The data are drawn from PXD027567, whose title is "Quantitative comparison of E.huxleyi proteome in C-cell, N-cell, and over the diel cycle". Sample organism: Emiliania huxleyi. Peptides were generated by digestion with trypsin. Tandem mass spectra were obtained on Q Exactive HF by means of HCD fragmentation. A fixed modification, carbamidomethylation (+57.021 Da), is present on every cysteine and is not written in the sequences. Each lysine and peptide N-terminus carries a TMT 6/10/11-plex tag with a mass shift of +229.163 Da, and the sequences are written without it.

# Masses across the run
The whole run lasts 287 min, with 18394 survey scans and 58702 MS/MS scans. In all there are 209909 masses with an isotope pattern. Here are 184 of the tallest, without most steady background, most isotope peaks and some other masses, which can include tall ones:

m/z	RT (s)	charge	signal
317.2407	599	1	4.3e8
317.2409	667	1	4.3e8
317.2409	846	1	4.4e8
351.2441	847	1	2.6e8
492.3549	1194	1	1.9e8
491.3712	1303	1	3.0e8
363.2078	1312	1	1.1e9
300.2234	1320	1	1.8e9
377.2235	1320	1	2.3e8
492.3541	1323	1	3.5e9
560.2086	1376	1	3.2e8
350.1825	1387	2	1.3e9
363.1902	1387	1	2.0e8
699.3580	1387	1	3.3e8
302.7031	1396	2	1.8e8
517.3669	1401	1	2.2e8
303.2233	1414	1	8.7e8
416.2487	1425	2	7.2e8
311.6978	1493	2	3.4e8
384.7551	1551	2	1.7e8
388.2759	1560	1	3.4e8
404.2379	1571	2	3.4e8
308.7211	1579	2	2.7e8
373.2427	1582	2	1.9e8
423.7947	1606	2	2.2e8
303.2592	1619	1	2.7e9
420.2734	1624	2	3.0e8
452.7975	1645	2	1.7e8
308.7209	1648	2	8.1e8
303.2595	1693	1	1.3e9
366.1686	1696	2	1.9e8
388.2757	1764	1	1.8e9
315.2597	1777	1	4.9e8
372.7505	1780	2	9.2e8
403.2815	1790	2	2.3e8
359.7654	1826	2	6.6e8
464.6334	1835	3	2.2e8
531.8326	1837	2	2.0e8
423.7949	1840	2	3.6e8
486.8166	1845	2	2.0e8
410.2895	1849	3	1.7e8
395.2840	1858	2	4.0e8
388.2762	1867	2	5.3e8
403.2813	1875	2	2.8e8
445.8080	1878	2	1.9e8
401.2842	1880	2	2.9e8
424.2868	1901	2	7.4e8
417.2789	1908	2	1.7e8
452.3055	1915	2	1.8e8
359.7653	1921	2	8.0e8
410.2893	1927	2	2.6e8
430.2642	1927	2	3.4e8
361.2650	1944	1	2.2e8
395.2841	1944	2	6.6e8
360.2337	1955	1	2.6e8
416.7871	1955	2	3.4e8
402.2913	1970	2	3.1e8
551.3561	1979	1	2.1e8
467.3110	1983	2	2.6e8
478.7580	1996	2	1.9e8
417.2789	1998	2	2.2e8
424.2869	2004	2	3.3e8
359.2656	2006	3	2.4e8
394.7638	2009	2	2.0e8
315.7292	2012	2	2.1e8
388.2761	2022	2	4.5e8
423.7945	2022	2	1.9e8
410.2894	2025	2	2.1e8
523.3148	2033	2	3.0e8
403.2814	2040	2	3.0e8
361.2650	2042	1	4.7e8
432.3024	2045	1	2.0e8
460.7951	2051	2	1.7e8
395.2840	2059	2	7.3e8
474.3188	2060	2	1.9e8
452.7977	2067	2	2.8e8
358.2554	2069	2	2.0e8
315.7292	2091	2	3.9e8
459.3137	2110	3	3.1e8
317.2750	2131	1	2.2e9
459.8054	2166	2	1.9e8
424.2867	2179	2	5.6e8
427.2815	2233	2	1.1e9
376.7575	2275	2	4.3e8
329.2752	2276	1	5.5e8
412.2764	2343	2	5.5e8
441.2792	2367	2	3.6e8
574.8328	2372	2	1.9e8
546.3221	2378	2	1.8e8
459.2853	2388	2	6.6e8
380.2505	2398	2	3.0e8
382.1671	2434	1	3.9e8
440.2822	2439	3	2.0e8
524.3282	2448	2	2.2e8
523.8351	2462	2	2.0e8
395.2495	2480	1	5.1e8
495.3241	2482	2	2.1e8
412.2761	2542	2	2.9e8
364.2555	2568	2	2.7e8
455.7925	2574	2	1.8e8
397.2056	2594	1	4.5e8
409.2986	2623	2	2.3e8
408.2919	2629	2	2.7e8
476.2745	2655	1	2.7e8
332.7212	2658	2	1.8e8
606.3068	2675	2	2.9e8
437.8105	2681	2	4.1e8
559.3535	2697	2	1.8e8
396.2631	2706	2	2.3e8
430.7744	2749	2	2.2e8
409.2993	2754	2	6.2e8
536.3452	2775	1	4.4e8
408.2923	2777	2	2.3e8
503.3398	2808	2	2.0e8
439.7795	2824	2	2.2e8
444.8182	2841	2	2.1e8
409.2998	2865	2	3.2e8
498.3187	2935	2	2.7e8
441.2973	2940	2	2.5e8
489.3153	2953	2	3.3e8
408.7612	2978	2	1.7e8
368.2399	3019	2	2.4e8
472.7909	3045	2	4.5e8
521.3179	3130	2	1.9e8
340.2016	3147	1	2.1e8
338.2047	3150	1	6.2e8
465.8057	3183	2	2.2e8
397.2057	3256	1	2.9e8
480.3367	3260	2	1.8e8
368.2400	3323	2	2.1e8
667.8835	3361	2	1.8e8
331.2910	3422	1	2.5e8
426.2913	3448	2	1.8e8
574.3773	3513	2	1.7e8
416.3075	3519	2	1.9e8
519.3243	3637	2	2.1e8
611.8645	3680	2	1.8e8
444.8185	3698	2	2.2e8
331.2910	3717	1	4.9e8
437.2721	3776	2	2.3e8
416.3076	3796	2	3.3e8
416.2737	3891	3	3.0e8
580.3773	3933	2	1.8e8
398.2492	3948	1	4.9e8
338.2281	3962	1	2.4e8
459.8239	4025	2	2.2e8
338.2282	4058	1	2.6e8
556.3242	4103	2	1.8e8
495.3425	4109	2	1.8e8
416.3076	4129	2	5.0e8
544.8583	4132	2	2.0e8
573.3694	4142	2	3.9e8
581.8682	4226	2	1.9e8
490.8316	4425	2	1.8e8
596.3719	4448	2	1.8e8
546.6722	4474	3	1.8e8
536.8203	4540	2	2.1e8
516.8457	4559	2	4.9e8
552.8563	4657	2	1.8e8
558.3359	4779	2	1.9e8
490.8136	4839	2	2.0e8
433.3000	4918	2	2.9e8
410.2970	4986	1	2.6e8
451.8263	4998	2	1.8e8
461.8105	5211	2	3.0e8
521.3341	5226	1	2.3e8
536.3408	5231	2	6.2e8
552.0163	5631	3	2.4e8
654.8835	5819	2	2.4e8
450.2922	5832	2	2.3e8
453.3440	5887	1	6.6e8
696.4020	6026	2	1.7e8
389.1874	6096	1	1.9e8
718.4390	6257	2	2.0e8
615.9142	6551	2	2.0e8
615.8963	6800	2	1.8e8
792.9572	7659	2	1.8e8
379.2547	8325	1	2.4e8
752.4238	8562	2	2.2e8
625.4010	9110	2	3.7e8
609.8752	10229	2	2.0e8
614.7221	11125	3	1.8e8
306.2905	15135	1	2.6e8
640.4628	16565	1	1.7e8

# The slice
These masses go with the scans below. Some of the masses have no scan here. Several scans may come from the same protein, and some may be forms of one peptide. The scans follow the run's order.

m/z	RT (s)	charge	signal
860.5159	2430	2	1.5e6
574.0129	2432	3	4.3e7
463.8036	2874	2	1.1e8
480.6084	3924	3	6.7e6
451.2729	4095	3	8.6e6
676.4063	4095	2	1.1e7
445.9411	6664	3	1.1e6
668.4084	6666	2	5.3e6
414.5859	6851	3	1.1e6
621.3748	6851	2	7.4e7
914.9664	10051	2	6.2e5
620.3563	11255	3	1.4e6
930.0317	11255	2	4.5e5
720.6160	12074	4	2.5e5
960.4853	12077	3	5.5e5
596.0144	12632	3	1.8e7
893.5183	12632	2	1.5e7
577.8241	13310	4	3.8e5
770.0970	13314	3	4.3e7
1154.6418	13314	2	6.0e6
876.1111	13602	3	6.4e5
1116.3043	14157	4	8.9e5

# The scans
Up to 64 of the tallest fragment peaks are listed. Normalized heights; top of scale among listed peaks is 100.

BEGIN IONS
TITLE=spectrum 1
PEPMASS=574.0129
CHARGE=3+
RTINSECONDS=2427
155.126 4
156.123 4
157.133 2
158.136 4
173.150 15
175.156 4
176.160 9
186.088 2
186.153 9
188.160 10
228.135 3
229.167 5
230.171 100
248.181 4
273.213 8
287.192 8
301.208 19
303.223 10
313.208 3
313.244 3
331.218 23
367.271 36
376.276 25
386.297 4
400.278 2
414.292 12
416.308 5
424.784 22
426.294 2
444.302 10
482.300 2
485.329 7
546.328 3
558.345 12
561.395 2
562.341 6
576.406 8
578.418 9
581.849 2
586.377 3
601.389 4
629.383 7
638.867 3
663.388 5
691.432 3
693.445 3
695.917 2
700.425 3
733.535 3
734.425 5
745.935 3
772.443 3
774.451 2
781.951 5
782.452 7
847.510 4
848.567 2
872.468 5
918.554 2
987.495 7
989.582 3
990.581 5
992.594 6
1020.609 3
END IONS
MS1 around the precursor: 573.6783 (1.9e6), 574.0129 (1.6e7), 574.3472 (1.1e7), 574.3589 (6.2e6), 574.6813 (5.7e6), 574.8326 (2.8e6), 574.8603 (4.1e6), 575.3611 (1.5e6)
Peptide: TINAAGDDKK
Chance of being right: 99%
Peaks accounted for:
tag ion: 230.171
a1: 303.223
b1: 331.218
y2++: 367.271
y1: 376.276
a2: 416.308
y3++: 424.784
b2-H2O: 426.294
b2: 444.302
y4++: 482.300
y6++: 546.328
b3: 558.345
y7++: 581.849
a4: 601.389
b4: 629.383
y8++: 638.867
b5: 700.425
y2: 733.535
y3: 848.567
b7: 872.468
b8: 987.495
y5: 1020.609

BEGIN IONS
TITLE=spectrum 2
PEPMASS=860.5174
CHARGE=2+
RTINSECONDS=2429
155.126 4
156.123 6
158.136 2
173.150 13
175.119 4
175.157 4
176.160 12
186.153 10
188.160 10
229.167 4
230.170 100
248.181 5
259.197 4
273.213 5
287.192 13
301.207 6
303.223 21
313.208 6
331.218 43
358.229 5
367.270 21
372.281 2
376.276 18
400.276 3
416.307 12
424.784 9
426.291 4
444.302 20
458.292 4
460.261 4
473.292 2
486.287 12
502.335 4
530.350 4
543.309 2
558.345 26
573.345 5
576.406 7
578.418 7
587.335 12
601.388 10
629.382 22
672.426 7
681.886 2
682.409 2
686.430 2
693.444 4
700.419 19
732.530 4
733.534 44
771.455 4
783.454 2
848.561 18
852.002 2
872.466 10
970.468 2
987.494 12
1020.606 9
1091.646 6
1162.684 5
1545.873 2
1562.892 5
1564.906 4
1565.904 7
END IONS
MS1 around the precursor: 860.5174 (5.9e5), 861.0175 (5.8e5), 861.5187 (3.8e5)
Same neutral mass as scan 1, in a different charge state and at about the same time. The peaks in common include that scan's b4, b5, b7, b8, y1, y2, y3 and y5.
Peptide: TINAAGDDKK
Chance of being right: 99%
Peaks accounted for:
tag ion: 230.170
a1: 303.223
b1: 331.218
y1: 376.276
a2: 416.307
b2-H2O: 426.291
b2: 444.302
internal DK: 473.292
a3: 530.350
b3: 558.345
a4: 601.388
b4: 629.382
a5: 672.426
b5-H2O: 682.409
b5: 700.419
y2: 733.534
y3: 848.561
parent-NH3++: 852.002
b7: 872.466
b8-NH3: 970.468
b8: 987.494
y5: 1020.606
y6: 1091.646
y7: 1162.684

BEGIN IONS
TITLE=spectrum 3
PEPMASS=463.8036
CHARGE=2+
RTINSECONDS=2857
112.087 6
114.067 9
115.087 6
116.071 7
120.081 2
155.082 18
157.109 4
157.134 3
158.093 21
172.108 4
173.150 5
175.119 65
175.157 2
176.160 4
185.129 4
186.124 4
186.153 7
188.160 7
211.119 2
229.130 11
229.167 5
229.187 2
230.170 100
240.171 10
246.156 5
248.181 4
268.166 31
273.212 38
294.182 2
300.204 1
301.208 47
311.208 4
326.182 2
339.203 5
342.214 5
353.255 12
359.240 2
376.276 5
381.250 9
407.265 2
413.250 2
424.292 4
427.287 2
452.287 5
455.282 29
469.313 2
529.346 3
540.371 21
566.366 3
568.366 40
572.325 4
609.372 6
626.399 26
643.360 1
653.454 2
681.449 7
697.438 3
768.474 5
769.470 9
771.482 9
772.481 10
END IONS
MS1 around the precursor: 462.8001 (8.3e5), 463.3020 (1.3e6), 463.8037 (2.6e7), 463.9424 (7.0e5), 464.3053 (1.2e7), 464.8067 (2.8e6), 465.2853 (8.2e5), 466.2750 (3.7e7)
Peptide: APGIIAR
Chance of being right: 80%
Close rivals: APGLLAR (20%)
Peaks accounted for, taking the likeliest candidate:
imm R-NH3: 112.087
internal PG: 155.082
y1-H2O: 157.109
internal IA-CO: 157.134
y1-NH3: 158.093
y1: 175.119
internal IA: 185.129
y2-NH3: 229.130
tag ion: 230.170
y2: 246.156
internal PGI: 268.166
a1: 273.212
b1: 301.208
y3-NH3: 342.214
y3: 359.240
internal PGII: 381.250
a3: 427.287
internal PGIIA: 452.287
b3: 455.282
y5: 529.346
a4: 540.371
b4: 568.366
y6-NH3: 609.372
y6: 626.399
a5: 653.454
b5: 681.449

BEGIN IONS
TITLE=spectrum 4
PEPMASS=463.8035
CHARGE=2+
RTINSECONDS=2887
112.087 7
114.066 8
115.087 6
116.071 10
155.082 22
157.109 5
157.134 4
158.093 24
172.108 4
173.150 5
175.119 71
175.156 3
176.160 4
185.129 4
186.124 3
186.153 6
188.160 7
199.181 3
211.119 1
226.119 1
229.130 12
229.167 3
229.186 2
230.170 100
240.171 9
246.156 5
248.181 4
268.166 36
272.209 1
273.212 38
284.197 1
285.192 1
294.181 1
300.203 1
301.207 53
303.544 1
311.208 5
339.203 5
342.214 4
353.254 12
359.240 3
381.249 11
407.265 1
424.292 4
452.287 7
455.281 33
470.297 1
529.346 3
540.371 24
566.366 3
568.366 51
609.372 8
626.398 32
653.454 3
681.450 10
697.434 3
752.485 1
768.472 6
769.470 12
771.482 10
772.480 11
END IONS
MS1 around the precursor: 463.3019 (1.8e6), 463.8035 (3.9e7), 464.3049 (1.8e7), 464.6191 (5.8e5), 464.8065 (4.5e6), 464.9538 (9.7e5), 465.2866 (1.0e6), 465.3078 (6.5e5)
Peptide: APGIIAR
Chance of being right: 80%
Close rivals: APGLLAR (20%)
Peaks accounted for, taking the likeliest candidate:
imm R-NH3: 112.087
internal PG: 155.082
y1-H2O: 157.109
internal IA-CO: 157.134
y1-NH3: 158.093
y1: 175.119
internal IA: 185.129
y2-NH3: 229.130
tag ion: 230.170
y2: 246.156
internal PGI: 268.166
a1: 273.212
internal GII: 284.197
b1: 301.207
y3-NH3: 342.214
y3: 359.240
internal PGII: 381.249
internal PGIIA: 452.287
b3: 455.281
y5: 529.346
a4: 540.371
b4: 568.366
y6-NH3: 609.372
y6: 626.398
a5: 653.454
b5: 681.450
b6: 752.485

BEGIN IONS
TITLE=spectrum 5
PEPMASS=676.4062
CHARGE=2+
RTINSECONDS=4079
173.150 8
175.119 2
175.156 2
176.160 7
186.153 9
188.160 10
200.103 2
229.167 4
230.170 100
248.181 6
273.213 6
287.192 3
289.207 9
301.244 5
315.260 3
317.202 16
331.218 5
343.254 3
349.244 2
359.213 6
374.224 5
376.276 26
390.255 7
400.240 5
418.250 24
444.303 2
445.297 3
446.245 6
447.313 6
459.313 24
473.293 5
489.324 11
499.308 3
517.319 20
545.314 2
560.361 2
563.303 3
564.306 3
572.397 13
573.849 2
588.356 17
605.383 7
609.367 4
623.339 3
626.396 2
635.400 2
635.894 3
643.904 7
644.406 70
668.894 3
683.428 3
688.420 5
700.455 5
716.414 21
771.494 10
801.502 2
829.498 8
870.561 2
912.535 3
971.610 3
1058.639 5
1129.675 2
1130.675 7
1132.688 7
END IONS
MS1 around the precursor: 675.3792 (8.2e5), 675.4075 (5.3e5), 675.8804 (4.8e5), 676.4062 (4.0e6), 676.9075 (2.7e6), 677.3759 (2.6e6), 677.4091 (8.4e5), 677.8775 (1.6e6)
Peptide: STVAQLM[Oxidation]K
Chance of being right: 99%
Peaks accounted for:
tag ion: 230.170
a1: 289.207
b1: 317.202
y1: 376.276
a2: 390.255
b2-H2O: 400.240
b2: 418.250
y2-CH4SO: 459.313
a3: 489.324
b3-H2O: 499.308
b3: 517.319
a4: 560.361
y3-CH4SO: 572.397
b4: 588.356
parent-CH4SO++: 644.406
a5: 688.420
y4-CH4SO: 700.455
b5: 716.414
y5-CH4SO: 771.494
a6: 801.502
b6: 829.498
y6-CH4SO: 870.561
b7-CH4SO: 912.535
y7-CH4SO: 971.610

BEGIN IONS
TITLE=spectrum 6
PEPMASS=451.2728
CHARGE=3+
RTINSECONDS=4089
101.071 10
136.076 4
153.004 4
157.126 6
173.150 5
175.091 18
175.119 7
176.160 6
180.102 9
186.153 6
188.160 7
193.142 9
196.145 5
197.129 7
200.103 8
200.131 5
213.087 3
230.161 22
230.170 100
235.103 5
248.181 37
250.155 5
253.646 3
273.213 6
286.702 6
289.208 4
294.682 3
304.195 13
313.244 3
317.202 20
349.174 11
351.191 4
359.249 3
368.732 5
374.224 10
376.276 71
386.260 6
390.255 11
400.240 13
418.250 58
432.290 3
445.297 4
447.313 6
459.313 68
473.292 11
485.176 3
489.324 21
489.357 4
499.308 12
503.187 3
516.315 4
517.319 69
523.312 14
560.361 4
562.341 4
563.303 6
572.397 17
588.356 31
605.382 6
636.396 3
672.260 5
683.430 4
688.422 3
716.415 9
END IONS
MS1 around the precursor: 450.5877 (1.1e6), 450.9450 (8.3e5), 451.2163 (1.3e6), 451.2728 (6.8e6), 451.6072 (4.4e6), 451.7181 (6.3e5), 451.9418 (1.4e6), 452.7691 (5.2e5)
Same neutral mass as scan 5, in a different charge state and at about the same time. Shared peaks include that scan's b1, b2, b3, b4, b5 and y1.
Peptide: STVAQLM[Oxidation]K
Chance of being right: 99%
Peaks accounted for:
imm Q: 101.071
internal AQ: 200.103
tag ion: 230.170
y2-NH3++: 253.646
a1: 289.208
b1: 317.202
y1-NH3: 359.249
y1: 376.276
a2: 390.255
b2-H2O: 400.240
b2: 418.250
y2-CH4SO: 459.313
a3: 489.324
b3-H2O: 499.308
b3: 517.319
y2: 523.312
a4: 560.361
y3-CH4SO: 572.397
b4: 588.356
y3: 636.396
a5: 688.422
b5: 716.415

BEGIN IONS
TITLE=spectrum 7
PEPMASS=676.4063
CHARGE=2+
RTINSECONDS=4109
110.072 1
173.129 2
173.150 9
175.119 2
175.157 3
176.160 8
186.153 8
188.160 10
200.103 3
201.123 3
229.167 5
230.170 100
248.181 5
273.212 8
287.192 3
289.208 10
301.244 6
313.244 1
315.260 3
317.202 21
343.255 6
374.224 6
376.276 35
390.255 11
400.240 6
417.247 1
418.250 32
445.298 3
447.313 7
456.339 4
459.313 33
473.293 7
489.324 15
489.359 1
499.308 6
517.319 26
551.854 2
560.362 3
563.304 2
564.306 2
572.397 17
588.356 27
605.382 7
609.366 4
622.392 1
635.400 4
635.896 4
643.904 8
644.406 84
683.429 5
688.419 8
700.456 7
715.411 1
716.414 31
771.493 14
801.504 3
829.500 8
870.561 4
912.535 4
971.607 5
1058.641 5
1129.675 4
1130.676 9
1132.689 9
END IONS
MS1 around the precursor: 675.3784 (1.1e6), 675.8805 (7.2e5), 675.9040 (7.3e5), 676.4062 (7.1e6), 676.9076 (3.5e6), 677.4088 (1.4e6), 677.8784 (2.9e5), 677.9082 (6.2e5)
The same precursor as scan 5. The peaks in common include that scan's b1, b2, b3, b4, b5, b6 and y1.
Peptide: STVAQLM[Oxidation]K
Chance of being right: 99%
Peaks accounted for:
tag ion: 230.170
a1: 289.208
b1: 317.202
y1: 376.276
a2: 390.255
b2-H2O: 400.240
b2: 418.250
y2-CH4SO: 459.313
a3: 489.324
b3-H2O: 499.308
b3: 517.319
a4: 560.362
y3-CH4SO: 572.397
b4: 588.356
parent-CH4SO++: 644.406
a5: 688.419
y4-CH4SO: 700.456
b5: 716.414
y5-CH4SO: 771.493
a6: 801.504
b6: 829.500
y6-CH4SO: 870.561
b7-CH4SO: 912.535
y7-CH4SO: 971.607

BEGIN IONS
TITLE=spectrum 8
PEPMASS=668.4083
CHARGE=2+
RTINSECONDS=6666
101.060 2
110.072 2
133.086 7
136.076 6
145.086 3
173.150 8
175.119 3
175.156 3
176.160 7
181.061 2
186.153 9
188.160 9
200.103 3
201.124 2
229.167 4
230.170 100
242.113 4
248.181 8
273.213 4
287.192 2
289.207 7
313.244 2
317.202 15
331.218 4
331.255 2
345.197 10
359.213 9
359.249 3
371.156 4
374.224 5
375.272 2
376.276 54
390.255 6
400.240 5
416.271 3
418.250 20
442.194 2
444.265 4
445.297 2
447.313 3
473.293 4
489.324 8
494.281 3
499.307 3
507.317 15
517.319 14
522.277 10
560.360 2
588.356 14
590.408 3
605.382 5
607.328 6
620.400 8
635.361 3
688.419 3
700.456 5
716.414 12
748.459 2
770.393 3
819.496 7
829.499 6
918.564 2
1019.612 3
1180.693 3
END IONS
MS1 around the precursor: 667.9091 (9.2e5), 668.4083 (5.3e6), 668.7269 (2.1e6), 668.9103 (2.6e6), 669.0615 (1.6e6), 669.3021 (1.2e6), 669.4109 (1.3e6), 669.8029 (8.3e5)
Relative to scan 6, this peptide measures about 15.99 Da lighter. The peaks in common include scan 6's b1, b2, b3, b4, b5 and y1. Shifted by that mass: that scan's y2 to 507.317, y3 to 620.400.
Peptide: STVAQLMK
Chance of being right: 99%
Peaks accounted for:
internal AQ: 200.103
internal TV: 201.124
tag ion: 230.170
a1: 289.207
b1: 317.202
y1-NH3: 359.249
y1: 376.276
a2: 390.255
b2-H2O: 400.240
b2: 418.250
a3: 489.324
b3-H2O: 499.307
y2: 507.317
b3: 517.319
a4: 560.360
b4: 588.356
y3: 620.400
a5: 688.419
b5: 716.414
y4: 748.459
y5: 819.496
b6: 829.499
y6: 918.564
y7: 1019.612

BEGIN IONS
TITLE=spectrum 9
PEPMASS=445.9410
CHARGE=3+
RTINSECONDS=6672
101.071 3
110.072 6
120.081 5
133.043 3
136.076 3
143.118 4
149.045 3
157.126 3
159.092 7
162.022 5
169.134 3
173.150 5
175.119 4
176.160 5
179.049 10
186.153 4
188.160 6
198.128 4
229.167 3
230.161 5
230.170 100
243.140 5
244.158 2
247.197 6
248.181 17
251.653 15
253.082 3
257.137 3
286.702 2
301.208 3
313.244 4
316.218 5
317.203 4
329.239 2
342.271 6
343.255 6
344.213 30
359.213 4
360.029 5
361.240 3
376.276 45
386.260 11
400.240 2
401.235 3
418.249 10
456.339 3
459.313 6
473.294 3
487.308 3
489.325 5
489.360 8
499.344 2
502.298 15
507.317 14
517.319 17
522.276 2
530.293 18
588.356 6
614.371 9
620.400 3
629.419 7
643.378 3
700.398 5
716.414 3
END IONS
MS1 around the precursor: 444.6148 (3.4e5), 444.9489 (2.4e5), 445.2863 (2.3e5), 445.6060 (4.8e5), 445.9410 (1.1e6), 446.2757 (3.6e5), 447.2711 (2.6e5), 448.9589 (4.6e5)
Same neutral mass as scan 8, in a different charge state and at about the same time. Recurring here: scan 8's b1, b2, b3, b4, b5, y1, y2 and y3.
Peptide: STVAQLMK
Chance of being right: 99%
Peaks accounted for:
imm Q: 101.071
tag ion: 230.170
b1: 317.203
y1: 376.276
b2-H2O: 400.240
b2: 418.249
a3: 489.325
y2: 507.317
b3: 517.319
b4: 588.356
y3: 620.400
b5: 716.414

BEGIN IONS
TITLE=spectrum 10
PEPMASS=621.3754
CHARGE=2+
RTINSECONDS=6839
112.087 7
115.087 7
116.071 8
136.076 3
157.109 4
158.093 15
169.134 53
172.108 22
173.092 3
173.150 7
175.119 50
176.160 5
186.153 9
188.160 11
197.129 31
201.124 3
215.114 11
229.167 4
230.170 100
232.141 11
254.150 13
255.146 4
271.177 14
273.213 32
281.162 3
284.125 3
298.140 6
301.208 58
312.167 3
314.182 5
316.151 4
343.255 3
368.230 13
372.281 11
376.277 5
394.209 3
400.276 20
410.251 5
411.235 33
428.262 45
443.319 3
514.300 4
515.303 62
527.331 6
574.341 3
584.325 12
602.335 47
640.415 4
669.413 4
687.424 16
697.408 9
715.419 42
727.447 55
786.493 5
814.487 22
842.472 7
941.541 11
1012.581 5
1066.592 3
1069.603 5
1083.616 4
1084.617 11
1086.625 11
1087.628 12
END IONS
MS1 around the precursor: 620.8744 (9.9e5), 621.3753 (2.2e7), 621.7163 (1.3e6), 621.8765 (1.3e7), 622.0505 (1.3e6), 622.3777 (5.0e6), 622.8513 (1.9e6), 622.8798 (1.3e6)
Peptide: AVDSLVPVGR
Chance of being right: 99%
Peaks accounted for:
imm R-NH3: 112.087
y1-H2O: 157.109
y1-NH3: 158.093
internal VP-CO: 169.134
y1: 175.119
internal VP: 197.129
internal SL: 201.124
y2-NH3: 215.114
tag ion: 230.170
y2: 232.141
internal PVG: 254.150
a1: 273.213
internal DSL-H2O: 298.140
b1: 301.208
y3-NH3: 314.182
internal DSL: 316.151
a2: 372.281
b2: 400.276
y4-H2O: 410.251
y4-NH3: 411.235
y4: 428.262
b3: 515.303
y5: 527.331
a4: 574.341
b4-H2O: 584.325
b4: 602.335
y6: 640.415
a5: 687.424
b5-H2O: 697.408
b5: 715.419
y7: 727.447
a6: 786.493
b6: 814.487
y8: 842.472
y9: 941.541

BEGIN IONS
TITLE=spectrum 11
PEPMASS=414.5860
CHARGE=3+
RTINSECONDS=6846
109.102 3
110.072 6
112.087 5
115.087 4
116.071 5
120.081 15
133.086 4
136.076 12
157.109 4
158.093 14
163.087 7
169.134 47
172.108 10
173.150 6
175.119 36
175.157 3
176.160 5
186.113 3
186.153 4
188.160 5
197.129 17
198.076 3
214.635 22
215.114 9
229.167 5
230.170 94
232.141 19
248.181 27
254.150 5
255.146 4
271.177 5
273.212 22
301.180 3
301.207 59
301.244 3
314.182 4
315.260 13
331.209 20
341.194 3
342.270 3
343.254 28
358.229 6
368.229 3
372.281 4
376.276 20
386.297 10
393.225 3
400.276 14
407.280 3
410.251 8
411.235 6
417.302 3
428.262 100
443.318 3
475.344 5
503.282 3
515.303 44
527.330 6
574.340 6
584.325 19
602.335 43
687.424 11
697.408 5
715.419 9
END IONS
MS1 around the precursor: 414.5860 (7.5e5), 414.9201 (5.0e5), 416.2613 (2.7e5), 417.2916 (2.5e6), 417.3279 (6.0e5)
Same neutral mass as scan 10, at another charge and at about the same time. Recurring here: scan 10's b2, b3, b4, b5, y1, y2, y4 and y5.
Peptide: AVDSLVPVGR
Chance of being right: 99%
Peaks accounted for:
imm R-NH3: 112.087
y1-H2O: 157.109
y1-NH3: 158.093
internal VP-CO: 169.134
y1: 175.119
internal VP: 197.129
y4++: 214.635
y2-NH3: 215.114
tag ion: 230.170
y2: 232.141
internal PVG: 254.150
a1: 273.212
b1: 301.207
y3-NH3: 314.182
y3: 331.209
a2: 372.281
b2: 400.276
y4-H2O: 410.251
y4-NH3: 411.235
y4: 428.262
b3: 515.303
y5: 527.330
a4: 574.340
b4-H2O: 584.325
b4: 602.335
a5: 687.424
b5-H2O: 697.408
b5: 715.419

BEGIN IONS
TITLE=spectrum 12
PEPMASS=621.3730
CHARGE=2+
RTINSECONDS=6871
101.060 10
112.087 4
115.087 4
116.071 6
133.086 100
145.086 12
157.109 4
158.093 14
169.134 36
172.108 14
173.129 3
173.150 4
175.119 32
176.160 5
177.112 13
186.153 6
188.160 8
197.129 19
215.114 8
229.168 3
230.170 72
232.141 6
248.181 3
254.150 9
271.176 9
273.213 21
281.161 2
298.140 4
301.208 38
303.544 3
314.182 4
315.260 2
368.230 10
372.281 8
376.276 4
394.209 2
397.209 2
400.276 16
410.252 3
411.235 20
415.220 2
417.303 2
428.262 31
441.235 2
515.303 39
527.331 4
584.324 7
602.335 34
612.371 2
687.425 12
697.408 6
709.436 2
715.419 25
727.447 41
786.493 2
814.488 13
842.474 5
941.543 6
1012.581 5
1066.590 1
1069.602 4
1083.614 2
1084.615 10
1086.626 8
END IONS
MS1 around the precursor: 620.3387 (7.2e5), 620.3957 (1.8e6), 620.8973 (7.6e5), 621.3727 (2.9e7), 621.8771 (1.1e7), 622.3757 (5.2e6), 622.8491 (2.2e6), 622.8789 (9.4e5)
Same neutral mass as scan 11, in a different charge state and at about the same time. The peaks in common include scan 11's b2, b3, b4, b5, y1, y2, y4 and y5.
Peptide: AVDSLVPVGR
Chance of being right: 99%
Peaks accounted for:
imm R-NH3: 112.087
y1-H2O: 157.109
y1-NH3: 158.093
internal VP-CO: 169.134
y1: 175.119
internal VP: 197.129
y2-NH3: 215.114
tag ion: 230.170
y2: 232.141
internal PVG: 254.150
a1: 273.213
b1: 301.208
y3-NH3: 314.182
a2: 372.281
b2: 400.276
y4-H2O: 410.252
y4-NH3: 411.235
internal VDSL: 415.220
y4: 428.262
b3: 515.303
y5: 527.331
b4-H2O: 584.324
b4: 602.335
parent-H2O++: 612.371
a5: 687.425
b5-H2O: 697.408
y7-H2O: 709.436
b5: 715.419
y7: 727.447
a6: 786.493
b6: 814.488
y8: 842.474
y9: 941.543

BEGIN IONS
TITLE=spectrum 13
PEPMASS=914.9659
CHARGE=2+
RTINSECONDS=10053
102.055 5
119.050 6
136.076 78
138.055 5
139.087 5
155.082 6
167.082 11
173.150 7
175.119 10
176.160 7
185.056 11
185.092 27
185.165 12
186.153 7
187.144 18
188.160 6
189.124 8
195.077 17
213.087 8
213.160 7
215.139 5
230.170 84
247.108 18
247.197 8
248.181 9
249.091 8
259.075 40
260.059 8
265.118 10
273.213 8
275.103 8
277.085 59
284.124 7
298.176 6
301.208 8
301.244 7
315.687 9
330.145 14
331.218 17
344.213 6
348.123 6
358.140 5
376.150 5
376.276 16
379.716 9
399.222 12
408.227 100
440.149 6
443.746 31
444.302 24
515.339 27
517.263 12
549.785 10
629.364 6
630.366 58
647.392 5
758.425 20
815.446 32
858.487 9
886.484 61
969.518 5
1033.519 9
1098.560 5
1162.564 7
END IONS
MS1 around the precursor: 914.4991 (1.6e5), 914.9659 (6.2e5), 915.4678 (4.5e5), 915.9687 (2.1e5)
Peptide: TLADQGAM[Oxidation]EYTTIVA
Chance of being right: 99%
Peaks accounted for:
imm E: 102.055
imm Y: 136.076
y2: 189.124
tag ion: 230.170
b1: 331.218
internal AM[Oxidation]E: 348.123
internal M[Oxidation]EY: 440.149
b2: 444.302
b3: 515.339
b4: 630.366
b5: 758.425
b6: 815.446
a7: 858.487
b7: 886.484
b8-CH4SO: 969.518
b8: 1033.519
b9-CH4SO: 1098.560
b9: 1162.564

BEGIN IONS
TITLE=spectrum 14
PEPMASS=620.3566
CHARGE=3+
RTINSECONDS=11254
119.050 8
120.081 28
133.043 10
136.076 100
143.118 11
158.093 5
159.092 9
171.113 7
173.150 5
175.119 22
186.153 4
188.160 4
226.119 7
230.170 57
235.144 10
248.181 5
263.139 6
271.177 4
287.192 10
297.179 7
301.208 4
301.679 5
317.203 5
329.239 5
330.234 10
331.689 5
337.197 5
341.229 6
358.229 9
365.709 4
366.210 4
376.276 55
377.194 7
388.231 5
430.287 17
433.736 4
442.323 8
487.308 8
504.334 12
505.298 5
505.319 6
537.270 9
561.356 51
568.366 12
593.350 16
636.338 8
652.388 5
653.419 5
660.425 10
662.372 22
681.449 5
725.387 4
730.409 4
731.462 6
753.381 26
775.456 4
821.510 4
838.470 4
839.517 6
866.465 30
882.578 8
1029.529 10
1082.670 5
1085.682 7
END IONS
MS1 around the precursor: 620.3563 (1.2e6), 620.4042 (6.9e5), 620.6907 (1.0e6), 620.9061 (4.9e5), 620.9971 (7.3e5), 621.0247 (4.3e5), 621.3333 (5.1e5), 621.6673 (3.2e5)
Peptide: SLYCIYVAVGQK
Chance of being right: 99%
Peaks accounted for:
imm C(cam): 133.043
imm Y: 136.076
internal VA-CO: 143.118
internal VA: 171.113
tag ion: 230.170
internal YV-CO: 235.144
internal YV: 263.139
b1: 317.203
y1: 376.276
b2: 430.287
y2-NH3: 487.308
y2: 504.334
y3: 561.356
b3: 593.350
y4: 660.425
a4: 725.387
y5: 731.462
b4: 753.381
a5: 838.470
b5: 866.465
b6: 1029.529

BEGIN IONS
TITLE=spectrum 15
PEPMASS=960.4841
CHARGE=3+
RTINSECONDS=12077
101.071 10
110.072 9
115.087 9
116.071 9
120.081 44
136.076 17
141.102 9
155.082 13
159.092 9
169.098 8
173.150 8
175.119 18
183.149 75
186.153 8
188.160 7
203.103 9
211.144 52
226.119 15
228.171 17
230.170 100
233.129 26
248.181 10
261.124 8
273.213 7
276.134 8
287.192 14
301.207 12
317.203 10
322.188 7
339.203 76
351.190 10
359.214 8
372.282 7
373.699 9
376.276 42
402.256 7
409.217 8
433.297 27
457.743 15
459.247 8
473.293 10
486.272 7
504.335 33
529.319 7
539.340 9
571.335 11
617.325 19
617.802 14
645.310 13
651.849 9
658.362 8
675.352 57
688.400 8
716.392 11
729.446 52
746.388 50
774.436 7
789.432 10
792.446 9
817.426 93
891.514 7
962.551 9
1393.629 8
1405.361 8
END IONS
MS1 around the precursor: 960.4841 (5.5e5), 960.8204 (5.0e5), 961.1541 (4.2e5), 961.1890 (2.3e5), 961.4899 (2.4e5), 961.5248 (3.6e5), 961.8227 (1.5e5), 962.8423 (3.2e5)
Peptide: ATASDAAPLQFLAPYTGCAVGEHFR
Chance of being right: 90%
Peaks accounted for:
imm Q: 101.071
imm H: 110.072
imm F: 120.081
imm Y: 136.076
y1: 175.119
tag ion: 230.170
a1: 273.213
b1: 301.207
y2: 322.188
internal PLQ: 339.203
b2: 402.256
y3: 459.247
b3: 473.293
internal PLQF: 486.272
y5: 645.310
b5: 675.352
b6: 746.388
a7: 789.432
b7: 817.426
y12: 1393.629

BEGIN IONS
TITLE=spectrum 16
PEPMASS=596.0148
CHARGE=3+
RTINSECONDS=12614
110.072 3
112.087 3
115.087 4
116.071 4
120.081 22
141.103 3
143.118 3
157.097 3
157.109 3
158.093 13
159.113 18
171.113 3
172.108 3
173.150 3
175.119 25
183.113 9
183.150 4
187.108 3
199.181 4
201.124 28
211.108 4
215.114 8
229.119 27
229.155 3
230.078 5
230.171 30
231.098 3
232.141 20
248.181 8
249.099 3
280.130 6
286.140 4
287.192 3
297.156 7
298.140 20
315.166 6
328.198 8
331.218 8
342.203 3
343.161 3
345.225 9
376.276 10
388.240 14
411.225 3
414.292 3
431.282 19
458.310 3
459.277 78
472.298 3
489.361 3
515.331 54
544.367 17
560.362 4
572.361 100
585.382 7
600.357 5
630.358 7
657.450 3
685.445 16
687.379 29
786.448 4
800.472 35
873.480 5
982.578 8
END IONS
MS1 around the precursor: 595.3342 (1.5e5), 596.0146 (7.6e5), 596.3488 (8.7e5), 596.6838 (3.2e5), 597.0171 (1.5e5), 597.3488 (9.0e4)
Peptide: TGAIIDLSVGDGLLGR
Chance of being right: 99%
Peaks accounted for:
imm R-NH3: 112.087
internal GL-CO: 143.118
internal VG: 157.097
y1-H2O: 157.109
y1-NH3: 158.093
internal SV-CO: 159.113
internal GL: 171.113
y1: 175.119
internal LS-H2O: 183.113
internal SV: 187.108
internal LS: 201.124
y2-NH3: 215.114
internal ID: 229.119
internal GDG: 230.078
tag ion: 230.171
y2: 232.141
internal DGL: 286.140
y3-NH3: 328.198
b1: 331.218
internal IID: 342.203
internal GDGL: 343.161
y3: 345.225
b2: 388.240
a3: 431.282
y4: 458.310
b3: 459.277
y5: 515.331
a4: 544.367
b4: 572.361
y6: 630.358
a5: 657.450
b5: 685.445
y7: 687.379
y8: 786.448
b6: 800.472
y9: 873.480
b8-H2O: 982.578

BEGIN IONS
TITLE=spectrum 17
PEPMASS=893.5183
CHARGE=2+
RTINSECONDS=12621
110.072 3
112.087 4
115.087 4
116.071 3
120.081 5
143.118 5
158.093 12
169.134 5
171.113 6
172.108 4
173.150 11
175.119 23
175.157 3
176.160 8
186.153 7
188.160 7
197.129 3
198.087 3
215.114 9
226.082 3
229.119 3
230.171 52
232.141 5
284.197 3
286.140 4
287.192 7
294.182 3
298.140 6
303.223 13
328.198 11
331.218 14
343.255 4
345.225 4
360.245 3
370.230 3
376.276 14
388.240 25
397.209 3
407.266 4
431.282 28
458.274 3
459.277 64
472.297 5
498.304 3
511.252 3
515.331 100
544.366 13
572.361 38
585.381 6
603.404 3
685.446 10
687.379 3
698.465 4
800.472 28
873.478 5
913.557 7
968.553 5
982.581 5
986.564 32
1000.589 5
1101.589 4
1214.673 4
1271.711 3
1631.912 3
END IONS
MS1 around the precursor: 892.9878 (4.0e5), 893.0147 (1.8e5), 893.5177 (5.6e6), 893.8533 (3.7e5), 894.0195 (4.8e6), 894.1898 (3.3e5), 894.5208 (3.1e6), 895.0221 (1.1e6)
Same neutral mass as scan 16, at another charge and at about the same time. The peaks in common include that scan's b5, b6, y1, y2, y3, y5, y7 and y9.
Peptide: TGAIIDLSVGDGLLGR
Chance of being right: 99%
Peaks accounted for:
imm R-NH3: 112.087
internal GL-CO: 143.118
y1-NH3: 158.093
internal GL: 171.113
y1: 175.119
y2-NH3: 215.114
internal ID: 229.119
tag ion: 230.171
y2: 232.141
internal GLL: 284.197
internal DGL: 286.140
a1: 303.223
y3-NH3: 328.198
b1: 331.218
y3: 345.225
a2: 360.245
b2-H2O: 370.230
b2: 388.240
a3: 431.282
b3: 459.277
y5-NH3: 498.304
y5: 515.331
a4: 544.366
b4: 572.361
b5: 685.446
y7: 687.379
b6: 800.472
y9: 873.478
b7: 913.557
y10-H2O: 968.553
b8-H2O: 982.581
y10: 986.564
b8: 1000.589
y11: 1101.589
y12: 1214.673
b11: 1271.711

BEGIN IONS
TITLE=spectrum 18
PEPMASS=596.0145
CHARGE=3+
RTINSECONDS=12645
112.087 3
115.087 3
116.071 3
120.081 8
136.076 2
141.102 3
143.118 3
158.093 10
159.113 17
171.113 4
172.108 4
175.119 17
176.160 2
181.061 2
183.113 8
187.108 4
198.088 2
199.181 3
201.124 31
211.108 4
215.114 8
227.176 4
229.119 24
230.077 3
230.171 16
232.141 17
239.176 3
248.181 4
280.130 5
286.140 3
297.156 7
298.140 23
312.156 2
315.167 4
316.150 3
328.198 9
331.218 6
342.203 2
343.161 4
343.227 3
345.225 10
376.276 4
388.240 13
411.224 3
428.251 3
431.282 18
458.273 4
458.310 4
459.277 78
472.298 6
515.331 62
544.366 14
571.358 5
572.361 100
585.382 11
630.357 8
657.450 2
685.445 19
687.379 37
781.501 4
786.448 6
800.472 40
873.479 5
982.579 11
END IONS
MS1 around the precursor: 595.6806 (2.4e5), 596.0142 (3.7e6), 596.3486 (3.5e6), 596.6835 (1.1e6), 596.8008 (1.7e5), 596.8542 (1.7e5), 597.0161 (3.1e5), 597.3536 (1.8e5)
Same neutral mass as scan 17, at another charge and at about the same time. Shared peaks include scan 17's b5, b6, y1, y2, y3, y5, y7 and y9.
Peptide: TGAIIDLSVGDGLLGR
Chance of being right: 99%
Peaks accounted for:
imm R-NH3: 112.087
internal GL-CO: 143.118
y1-NH3: 158.093
internal SV-CO: 159.113
internal GL: 171.113
y1: 175.119
internal LS-H2O: 183.113
internal SV: 187.108
internal II-CO: 199.181
internal LS: 201.124
y2-NH3: 215.114
internal II: 227.176
internal ID: 229.119
internal GDG: 230.077
tag ion: 230.171
y2: 232.141
internal DGL: 286.140
internal DLS-H2O: 298.140
internal DLS: 316.150
y3-NH3: 328.198
b1: 331.218
internal IID: 342.203
internal GDGL: 343.161
y3: 345.225
b2: 388.240
a3: 431.282
y4: 458.310
b3: 459.277
y5: 515.331
a4: 544.366
b4: 572.361
y6: 630.357
a5: 657.450
b5: 685.445
y7: 687.379
y8: 786.448
b6: 800.472
y9: 873.479
b8-H2O: 982.579

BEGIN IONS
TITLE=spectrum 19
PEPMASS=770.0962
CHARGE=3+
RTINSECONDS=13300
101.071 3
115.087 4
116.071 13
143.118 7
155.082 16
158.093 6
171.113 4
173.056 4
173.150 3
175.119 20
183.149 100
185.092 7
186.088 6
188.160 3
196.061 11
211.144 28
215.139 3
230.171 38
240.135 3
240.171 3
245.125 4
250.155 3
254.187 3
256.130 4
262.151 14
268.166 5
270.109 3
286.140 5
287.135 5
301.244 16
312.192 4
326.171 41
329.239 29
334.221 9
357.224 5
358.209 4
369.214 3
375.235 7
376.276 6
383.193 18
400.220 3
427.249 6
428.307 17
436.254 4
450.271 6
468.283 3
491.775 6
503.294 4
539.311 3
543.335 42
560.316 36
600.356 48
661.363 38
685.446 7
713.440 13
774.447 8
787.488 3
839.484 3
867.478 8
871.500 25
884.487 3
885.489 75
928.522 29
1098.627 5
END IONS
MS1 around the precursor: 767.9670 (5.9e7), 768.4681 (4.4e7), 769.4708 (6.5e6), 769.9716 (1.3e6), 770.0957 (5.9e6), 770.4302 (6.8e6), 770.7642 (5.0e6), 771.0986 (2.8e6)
Peptide: VVDGLGDPIDGLGPLTGQLSR
Chance of being right: 99%
Peaks accounted for:
imm Q: 101.071
internal GL-CO: 143.118
internal GP: 155.082
y1-NH3: 158.093
internal GL: 171.113
internal DG: 173.056
y1: 175.119
internal PI-CO: 183.149
internal GQ: 186.088
internal PI: 211.144
internal LT: 215.139
tag ion: 230.171
y2-NH3: 245.125
y2: 262.151
internal LGP: 268.166
internal GDP: 270.109
internal DGL: 286.140
internal TGQ: 287.135
a1: 301.244
internal PLT: 312.192
internal DPI: 326.171
b1: 329.239
y3-H2O: 357.224
y3-NH3: 358.209
internal GPLT: 369.214
y3: 375.235
internal LGDP: 383.193
internal LTGQ: 400.220
y8-H2O++: 427.249
b2: 428.307
y8++: 436.254
y4: 503.294
b3: 543.335
y5: 560.316
b4: 600.356
y6: 661.363
a5: 685.446
b5: 713.440
y7: 774.447
b7-H2O: 867.478
y8: 871.500
b7: 885.489
y9: 928.522
y11: 1098.627

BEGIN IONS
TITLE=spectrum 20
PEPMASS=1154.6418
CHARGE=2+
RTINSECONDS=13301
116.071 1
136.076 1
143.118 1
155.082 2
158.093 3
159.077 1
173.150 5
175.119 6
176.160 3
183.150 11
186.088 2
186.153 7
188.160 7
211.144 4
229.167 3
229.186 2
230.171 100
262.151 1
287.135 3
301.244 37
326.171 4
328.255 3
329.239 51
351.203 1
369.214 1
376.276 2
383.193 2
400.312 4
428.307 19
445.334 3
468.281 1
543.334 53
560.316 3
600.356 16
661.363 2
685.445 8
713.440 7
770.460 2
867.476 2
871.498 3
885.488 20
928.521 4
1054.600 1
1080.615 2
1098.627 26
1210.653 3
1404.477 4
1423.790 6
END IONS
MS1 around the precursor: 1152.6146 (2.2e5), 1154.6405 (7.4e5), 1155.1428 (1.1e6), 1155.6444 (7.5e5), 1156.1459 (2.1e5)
The same neutral mass as scan 19, in a different charge state and at about the same time. Shared peaks include scan 19's b7, y1, y2, y5, y6, y8, y9 and y11.
Peptide: VVDGLGDPIDGLGPLTGQLSR
Chance of being right: 99%
Peaks accounted for:
internal GP: 155.082
y1-NH3: 158.093
internal TG: 159.077
y1: 175.119
internal PI-CO: 183.150
internal GQ: 186.088
internal PI: 211.144
tag ion: 230.171
y2: 262.151
internal TGQ: 287.135
a1: 301.244
internal DPI: 326.171
b1: 329.239
internal GPLT: 369.214
internal LGDP: 383.193
a2: 400.312
b2: 428.307
b3: 543.334
y5: 560.316
b4: 600.356
y6: 661.363
a5: 685.445
b5: 713.440
b6: 770.460
b7-H2O: 867.476
y8: 871.498
b7: 885.488
y9: 928.521
y11-H2O: 1080.615
y11: 1098.627
b10: 1210.653
y14: 1423.790

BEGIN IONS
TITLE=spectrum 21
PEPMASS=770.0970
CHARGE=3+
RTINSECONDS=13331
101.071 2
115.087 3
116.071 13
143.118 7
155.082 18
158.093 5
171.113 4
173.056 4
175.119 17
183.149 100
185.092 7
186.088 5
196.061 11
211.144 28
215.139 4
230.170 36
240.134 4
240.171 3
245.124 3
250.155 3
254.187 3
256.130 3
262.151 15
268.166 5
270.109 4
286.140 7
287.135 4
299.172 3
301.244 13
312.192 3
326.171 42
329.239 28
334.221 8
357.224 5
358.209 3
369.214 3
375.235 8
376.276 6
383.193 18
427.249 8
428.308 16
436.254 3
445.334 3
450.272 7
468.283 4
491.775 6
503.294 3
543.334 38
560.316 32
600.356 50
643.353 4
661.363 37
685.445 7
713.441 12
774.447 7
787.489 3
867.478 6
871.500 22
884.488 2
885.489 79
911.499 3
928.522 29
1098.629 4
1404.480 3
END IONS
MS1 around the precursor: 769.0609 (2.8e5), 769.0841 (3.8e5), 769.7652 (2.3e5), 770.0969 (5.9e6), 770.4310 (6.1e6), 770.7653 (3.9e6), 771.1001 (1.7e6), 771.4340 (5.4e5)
Same neutral mass as scan 20, at another charge and at about the same time. Recurring here: scan 20's b7, y1, y2, y5, y6, y8, y9 and y11.
Peptide: VVDGLGDPIDGLGPLTGQLSR
Chance of being right: 99%
Peaks accounted for:
imm Q: 101.071
internal GL-CO: 143.118
internal GP: 155.082
y1-NH3: 158.093
internal GL: 171.113
internal DG: 173.056
y1: 175.119
internal PI-CO: 183.149
internal GQ: 186.088
internal PI: 211.144
internal LT: 215.139
tag ion: 230.170
y2-NH3: 245.124
y2: 262.151
internal LGP: 268.166
internal GDP: 270.109
internal DGL: 286.140
internal TGQ: 287.135
internal GQL: 299.172
a1: 301.244
internal PLT: 312.192
internal DPI: 326.171
b1: 329.239
y3-H2O: 357.224
y3-NH3: 358.209
internal GPLT: 369.214
y3: 375.235
internal LGDP: 383.193
y8-H2O++: 427.249
b2: 428.308
y8++: 436.254
y4: 503.294
b3: 543.334
y5: 560.316
b4: 600.356
y6-H2O: 643.353
y6: 661.363
a5: 685.445
b5: 713.441
y7: 774.447
b7-H2O: 867.478
y8: 871.500
b7: 885.489
y9-NH3: 911.499
y9: 928.522
y11: 1098.629

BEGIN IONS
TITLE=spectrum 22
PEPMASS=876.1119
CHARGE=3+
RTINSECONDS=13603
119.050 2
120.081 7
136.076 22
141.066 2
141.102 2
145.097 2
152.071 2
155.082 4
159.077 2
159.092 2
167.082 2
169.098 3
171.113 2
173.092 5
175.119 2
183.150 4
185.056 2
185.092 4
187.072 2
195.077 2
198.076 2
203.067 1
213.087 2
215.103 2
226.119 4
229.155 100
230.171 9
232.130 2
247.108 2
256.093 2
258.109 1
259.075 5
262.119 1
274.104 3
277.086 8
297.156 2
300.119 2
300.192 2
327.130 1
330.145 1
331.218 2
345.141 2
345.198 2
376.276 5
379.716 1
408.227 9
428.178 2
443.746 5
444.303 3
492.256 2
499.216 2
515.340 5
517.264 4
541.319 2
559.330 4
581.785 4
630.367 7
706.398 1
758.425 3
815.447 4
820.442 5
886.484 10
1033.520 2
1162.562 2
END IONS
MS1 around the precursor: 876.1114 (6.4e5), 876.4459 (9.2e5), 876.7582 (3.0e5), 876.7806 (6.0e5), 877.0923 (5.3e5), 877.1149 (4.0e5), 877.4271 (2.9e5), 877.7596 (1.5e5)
Compared with scan 13, the neutral mass is about 797.40 Da heavier. The peaks in common include scan 13's b2, b3, b4, b5, b6, b7, b8 and b9.
Peptide: TLADQGAM[Oxidation]EYTTIVAATASDAAPL
Chance of being right: 90%
Peaks accounted for:
imm Y: 136.076
internal AS-H2O: 141.066
internal AP-CO: 141.102
internal AT-CO: 145.097
internal AT-H2O: 155.082
internal AS: 159.077
internal AP: 169.098
internal VA: 171.113
internal AT: 173.092
internal SD-H2O: 185.056
internal AD: 187.072
internal SD: 203.067
y2: 229.155
tag ion: 230.171
internal ASD-H2O: 256.093
internal DAA: 258.109
internal M[Oxidation]E-H2O: 259.075
internal ASD: 274.104
internal M[Oxidation]E: 277.086
y3: 300.192
b1: 331.218
internal ASDA: 345.141
b2: 444.303
b3: 515.340
b4: 630.367
b5: 758.425
b6: 815.447
b7: 886.484
b8: 1033.520
b9: 1162.562

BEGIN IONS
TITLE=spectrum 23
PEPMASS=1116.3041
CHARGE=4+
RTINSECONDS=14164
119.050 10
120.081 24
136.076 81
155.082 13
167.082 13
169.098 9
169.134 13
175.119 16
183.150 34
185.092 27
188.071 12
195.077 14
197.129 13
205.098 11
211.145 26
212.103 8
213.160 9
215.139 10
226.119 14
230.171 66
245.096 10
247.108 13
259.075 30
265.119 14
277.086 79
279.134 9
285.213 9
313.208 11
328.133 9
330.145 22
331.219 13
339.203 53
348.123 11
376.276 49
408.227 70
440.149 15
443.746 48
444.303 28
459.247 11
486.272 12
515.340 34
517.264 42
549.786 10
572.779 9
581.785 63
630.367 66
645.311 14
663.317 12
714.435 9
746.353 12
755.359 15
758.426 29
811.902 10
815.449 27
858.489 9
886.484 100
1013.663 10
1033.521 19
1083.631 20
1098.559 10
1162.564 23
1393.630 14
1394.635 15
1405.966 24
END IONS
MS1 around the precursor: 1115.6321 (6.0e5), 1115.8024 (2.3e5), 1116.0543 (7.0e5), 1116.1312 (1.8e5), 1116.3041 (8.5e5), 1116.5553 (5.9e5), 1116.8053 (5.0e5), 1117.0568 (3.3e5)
Peptide: TLADQGAM[Oxidation]EYTTIVAATASDAAPLQFLAPYTGCAVGEHFR as its M+2 isotope
Chance of being right: 90%
Peaks accounted for:
imm F: 120.081
imm Y: 136.076
y1: 175.119
tag ion: 230.171
b1: 331.219
internal PLQ: 339.203
internal AM[Oxidation]E: 348.123
internal M[Oxidation]EY: 440.149
b2: 444.303
y3: 459.247
internal PLQF: 486.272
b3: 515.340
b4: 630.367
y5: 645.311
b5: 758.426
b6: 815.449
a7: 858.489
b7: 886.484
b8: 1033.521
b9-CH4SO: 1098.559
b9: 1162.564
y12: 1393.630
y12 isotope: 1394.635

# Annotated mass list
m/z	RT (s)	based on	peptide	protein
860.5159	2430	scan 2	TINAAGDDKK	ATP synthase subunit alpha (A0A6S9XZE1)
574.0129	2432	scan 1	TINAAGDDKK	ATP synthase subunit alpha (A0A6S9XZE1)
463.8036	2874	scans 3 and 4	APGIIAR (I or L uncertain)	ATP synthase subunit alpha (A0A6S9XZE1)
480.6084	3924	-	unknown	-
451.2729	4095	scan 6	STVAQLM[Oxidation]K	ATP synthase subunit alpha (A0A6S9XZE1)
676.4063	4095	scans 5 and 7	STVAQLM[Oxidation]K	ATP synthase subunit alpha (A0A6S9XZE1)
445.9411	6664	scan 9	STVAQLMK	ATP synthase subunit alpha (A0A6S9XZE1)
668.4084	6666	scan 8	STVAQLMK	ATP synthase subunit alpha (A0A6S9XZE1)
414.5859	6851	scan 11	AVDSLVPVGR	ATP synthase subunit alpha (A0A6S9XZE1)
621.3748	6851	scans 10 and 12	AVDSLVPVGR	ATP synthase subunit alpha (A0A6S9XZE1)
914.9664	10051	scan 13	TLADQGAM[Oxidation]EYTTIVA	ATP synthase subunit alpha (A0A6S9XZE1)
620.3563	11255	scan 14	SLYCIYVAVGQK	ATP synthase subunit alpha (A0A6S9XZE1)
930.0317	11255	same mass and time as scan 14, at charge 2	SLYCIYVAVGQK	ATP synthase subunit alpha (A0A6S9XZE1)
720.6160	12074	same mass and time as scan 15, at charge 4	ATASDAAPLQFLAPYTGCAVGEHFR	ATP synthase subunit alpha (A0A6S9XZE1)
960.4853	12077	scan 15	ATASDAAPLQFLAPYTGCAVGEHFR	ATP synthase subunit alpha (A0A6S9XZE1)
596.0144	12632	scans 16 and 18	TGAIIDLSVGDGLLGR	ATP synthase subunit alpha (A0A6S9XZE1)
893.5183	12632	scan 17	TGAIIDLSVGDGLLGR	ATP synthase subunit alpha (A0A6S9XZE1)
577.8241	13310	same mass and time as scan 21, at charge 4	VVDGLGDPIDGLGPLTGQLSR	ATP synthase subunit alpha (A0A6S9XZE1)
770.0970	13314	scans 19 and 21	VVDGLGDPIDGLGPLTGQLSR	ATP synthase subunit alpha (A0A6S9XZE1)
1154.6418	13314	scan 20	VVDGLGDPIDGLGPLTGQLSR	ATP synthase subunit alpha (A0A6S9XZE1)
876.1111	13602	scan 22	TLADQGAM[Oxidation]EYTTIVAATASDAAPL	ATP synthase subunit alpha (A0A6S9XZE1)
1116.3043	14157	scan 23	TLADQGAM[Oxidation]EYTTIVAATASDAAPLQFLAPYTGCAVGEHFR as its M+2 isotope	ATP synthase subunit alpha (A0A6S9XZE1)

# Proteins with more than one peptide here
- Scans 1, 2, 3, 4, 5, 6, 7, 8, 9, 10, 11, 12, 13, 14, 15, 16, 17, 18, 19, 20, 21, 22 and 23: 11 peptides of ATP synthase subunit alpha (EHUX00137_LOCUS32201, A0A6S9XZE1). These scans cover residues 124-160, 167-173, 186-195, 222-243 and 245-292 of its 544 residues.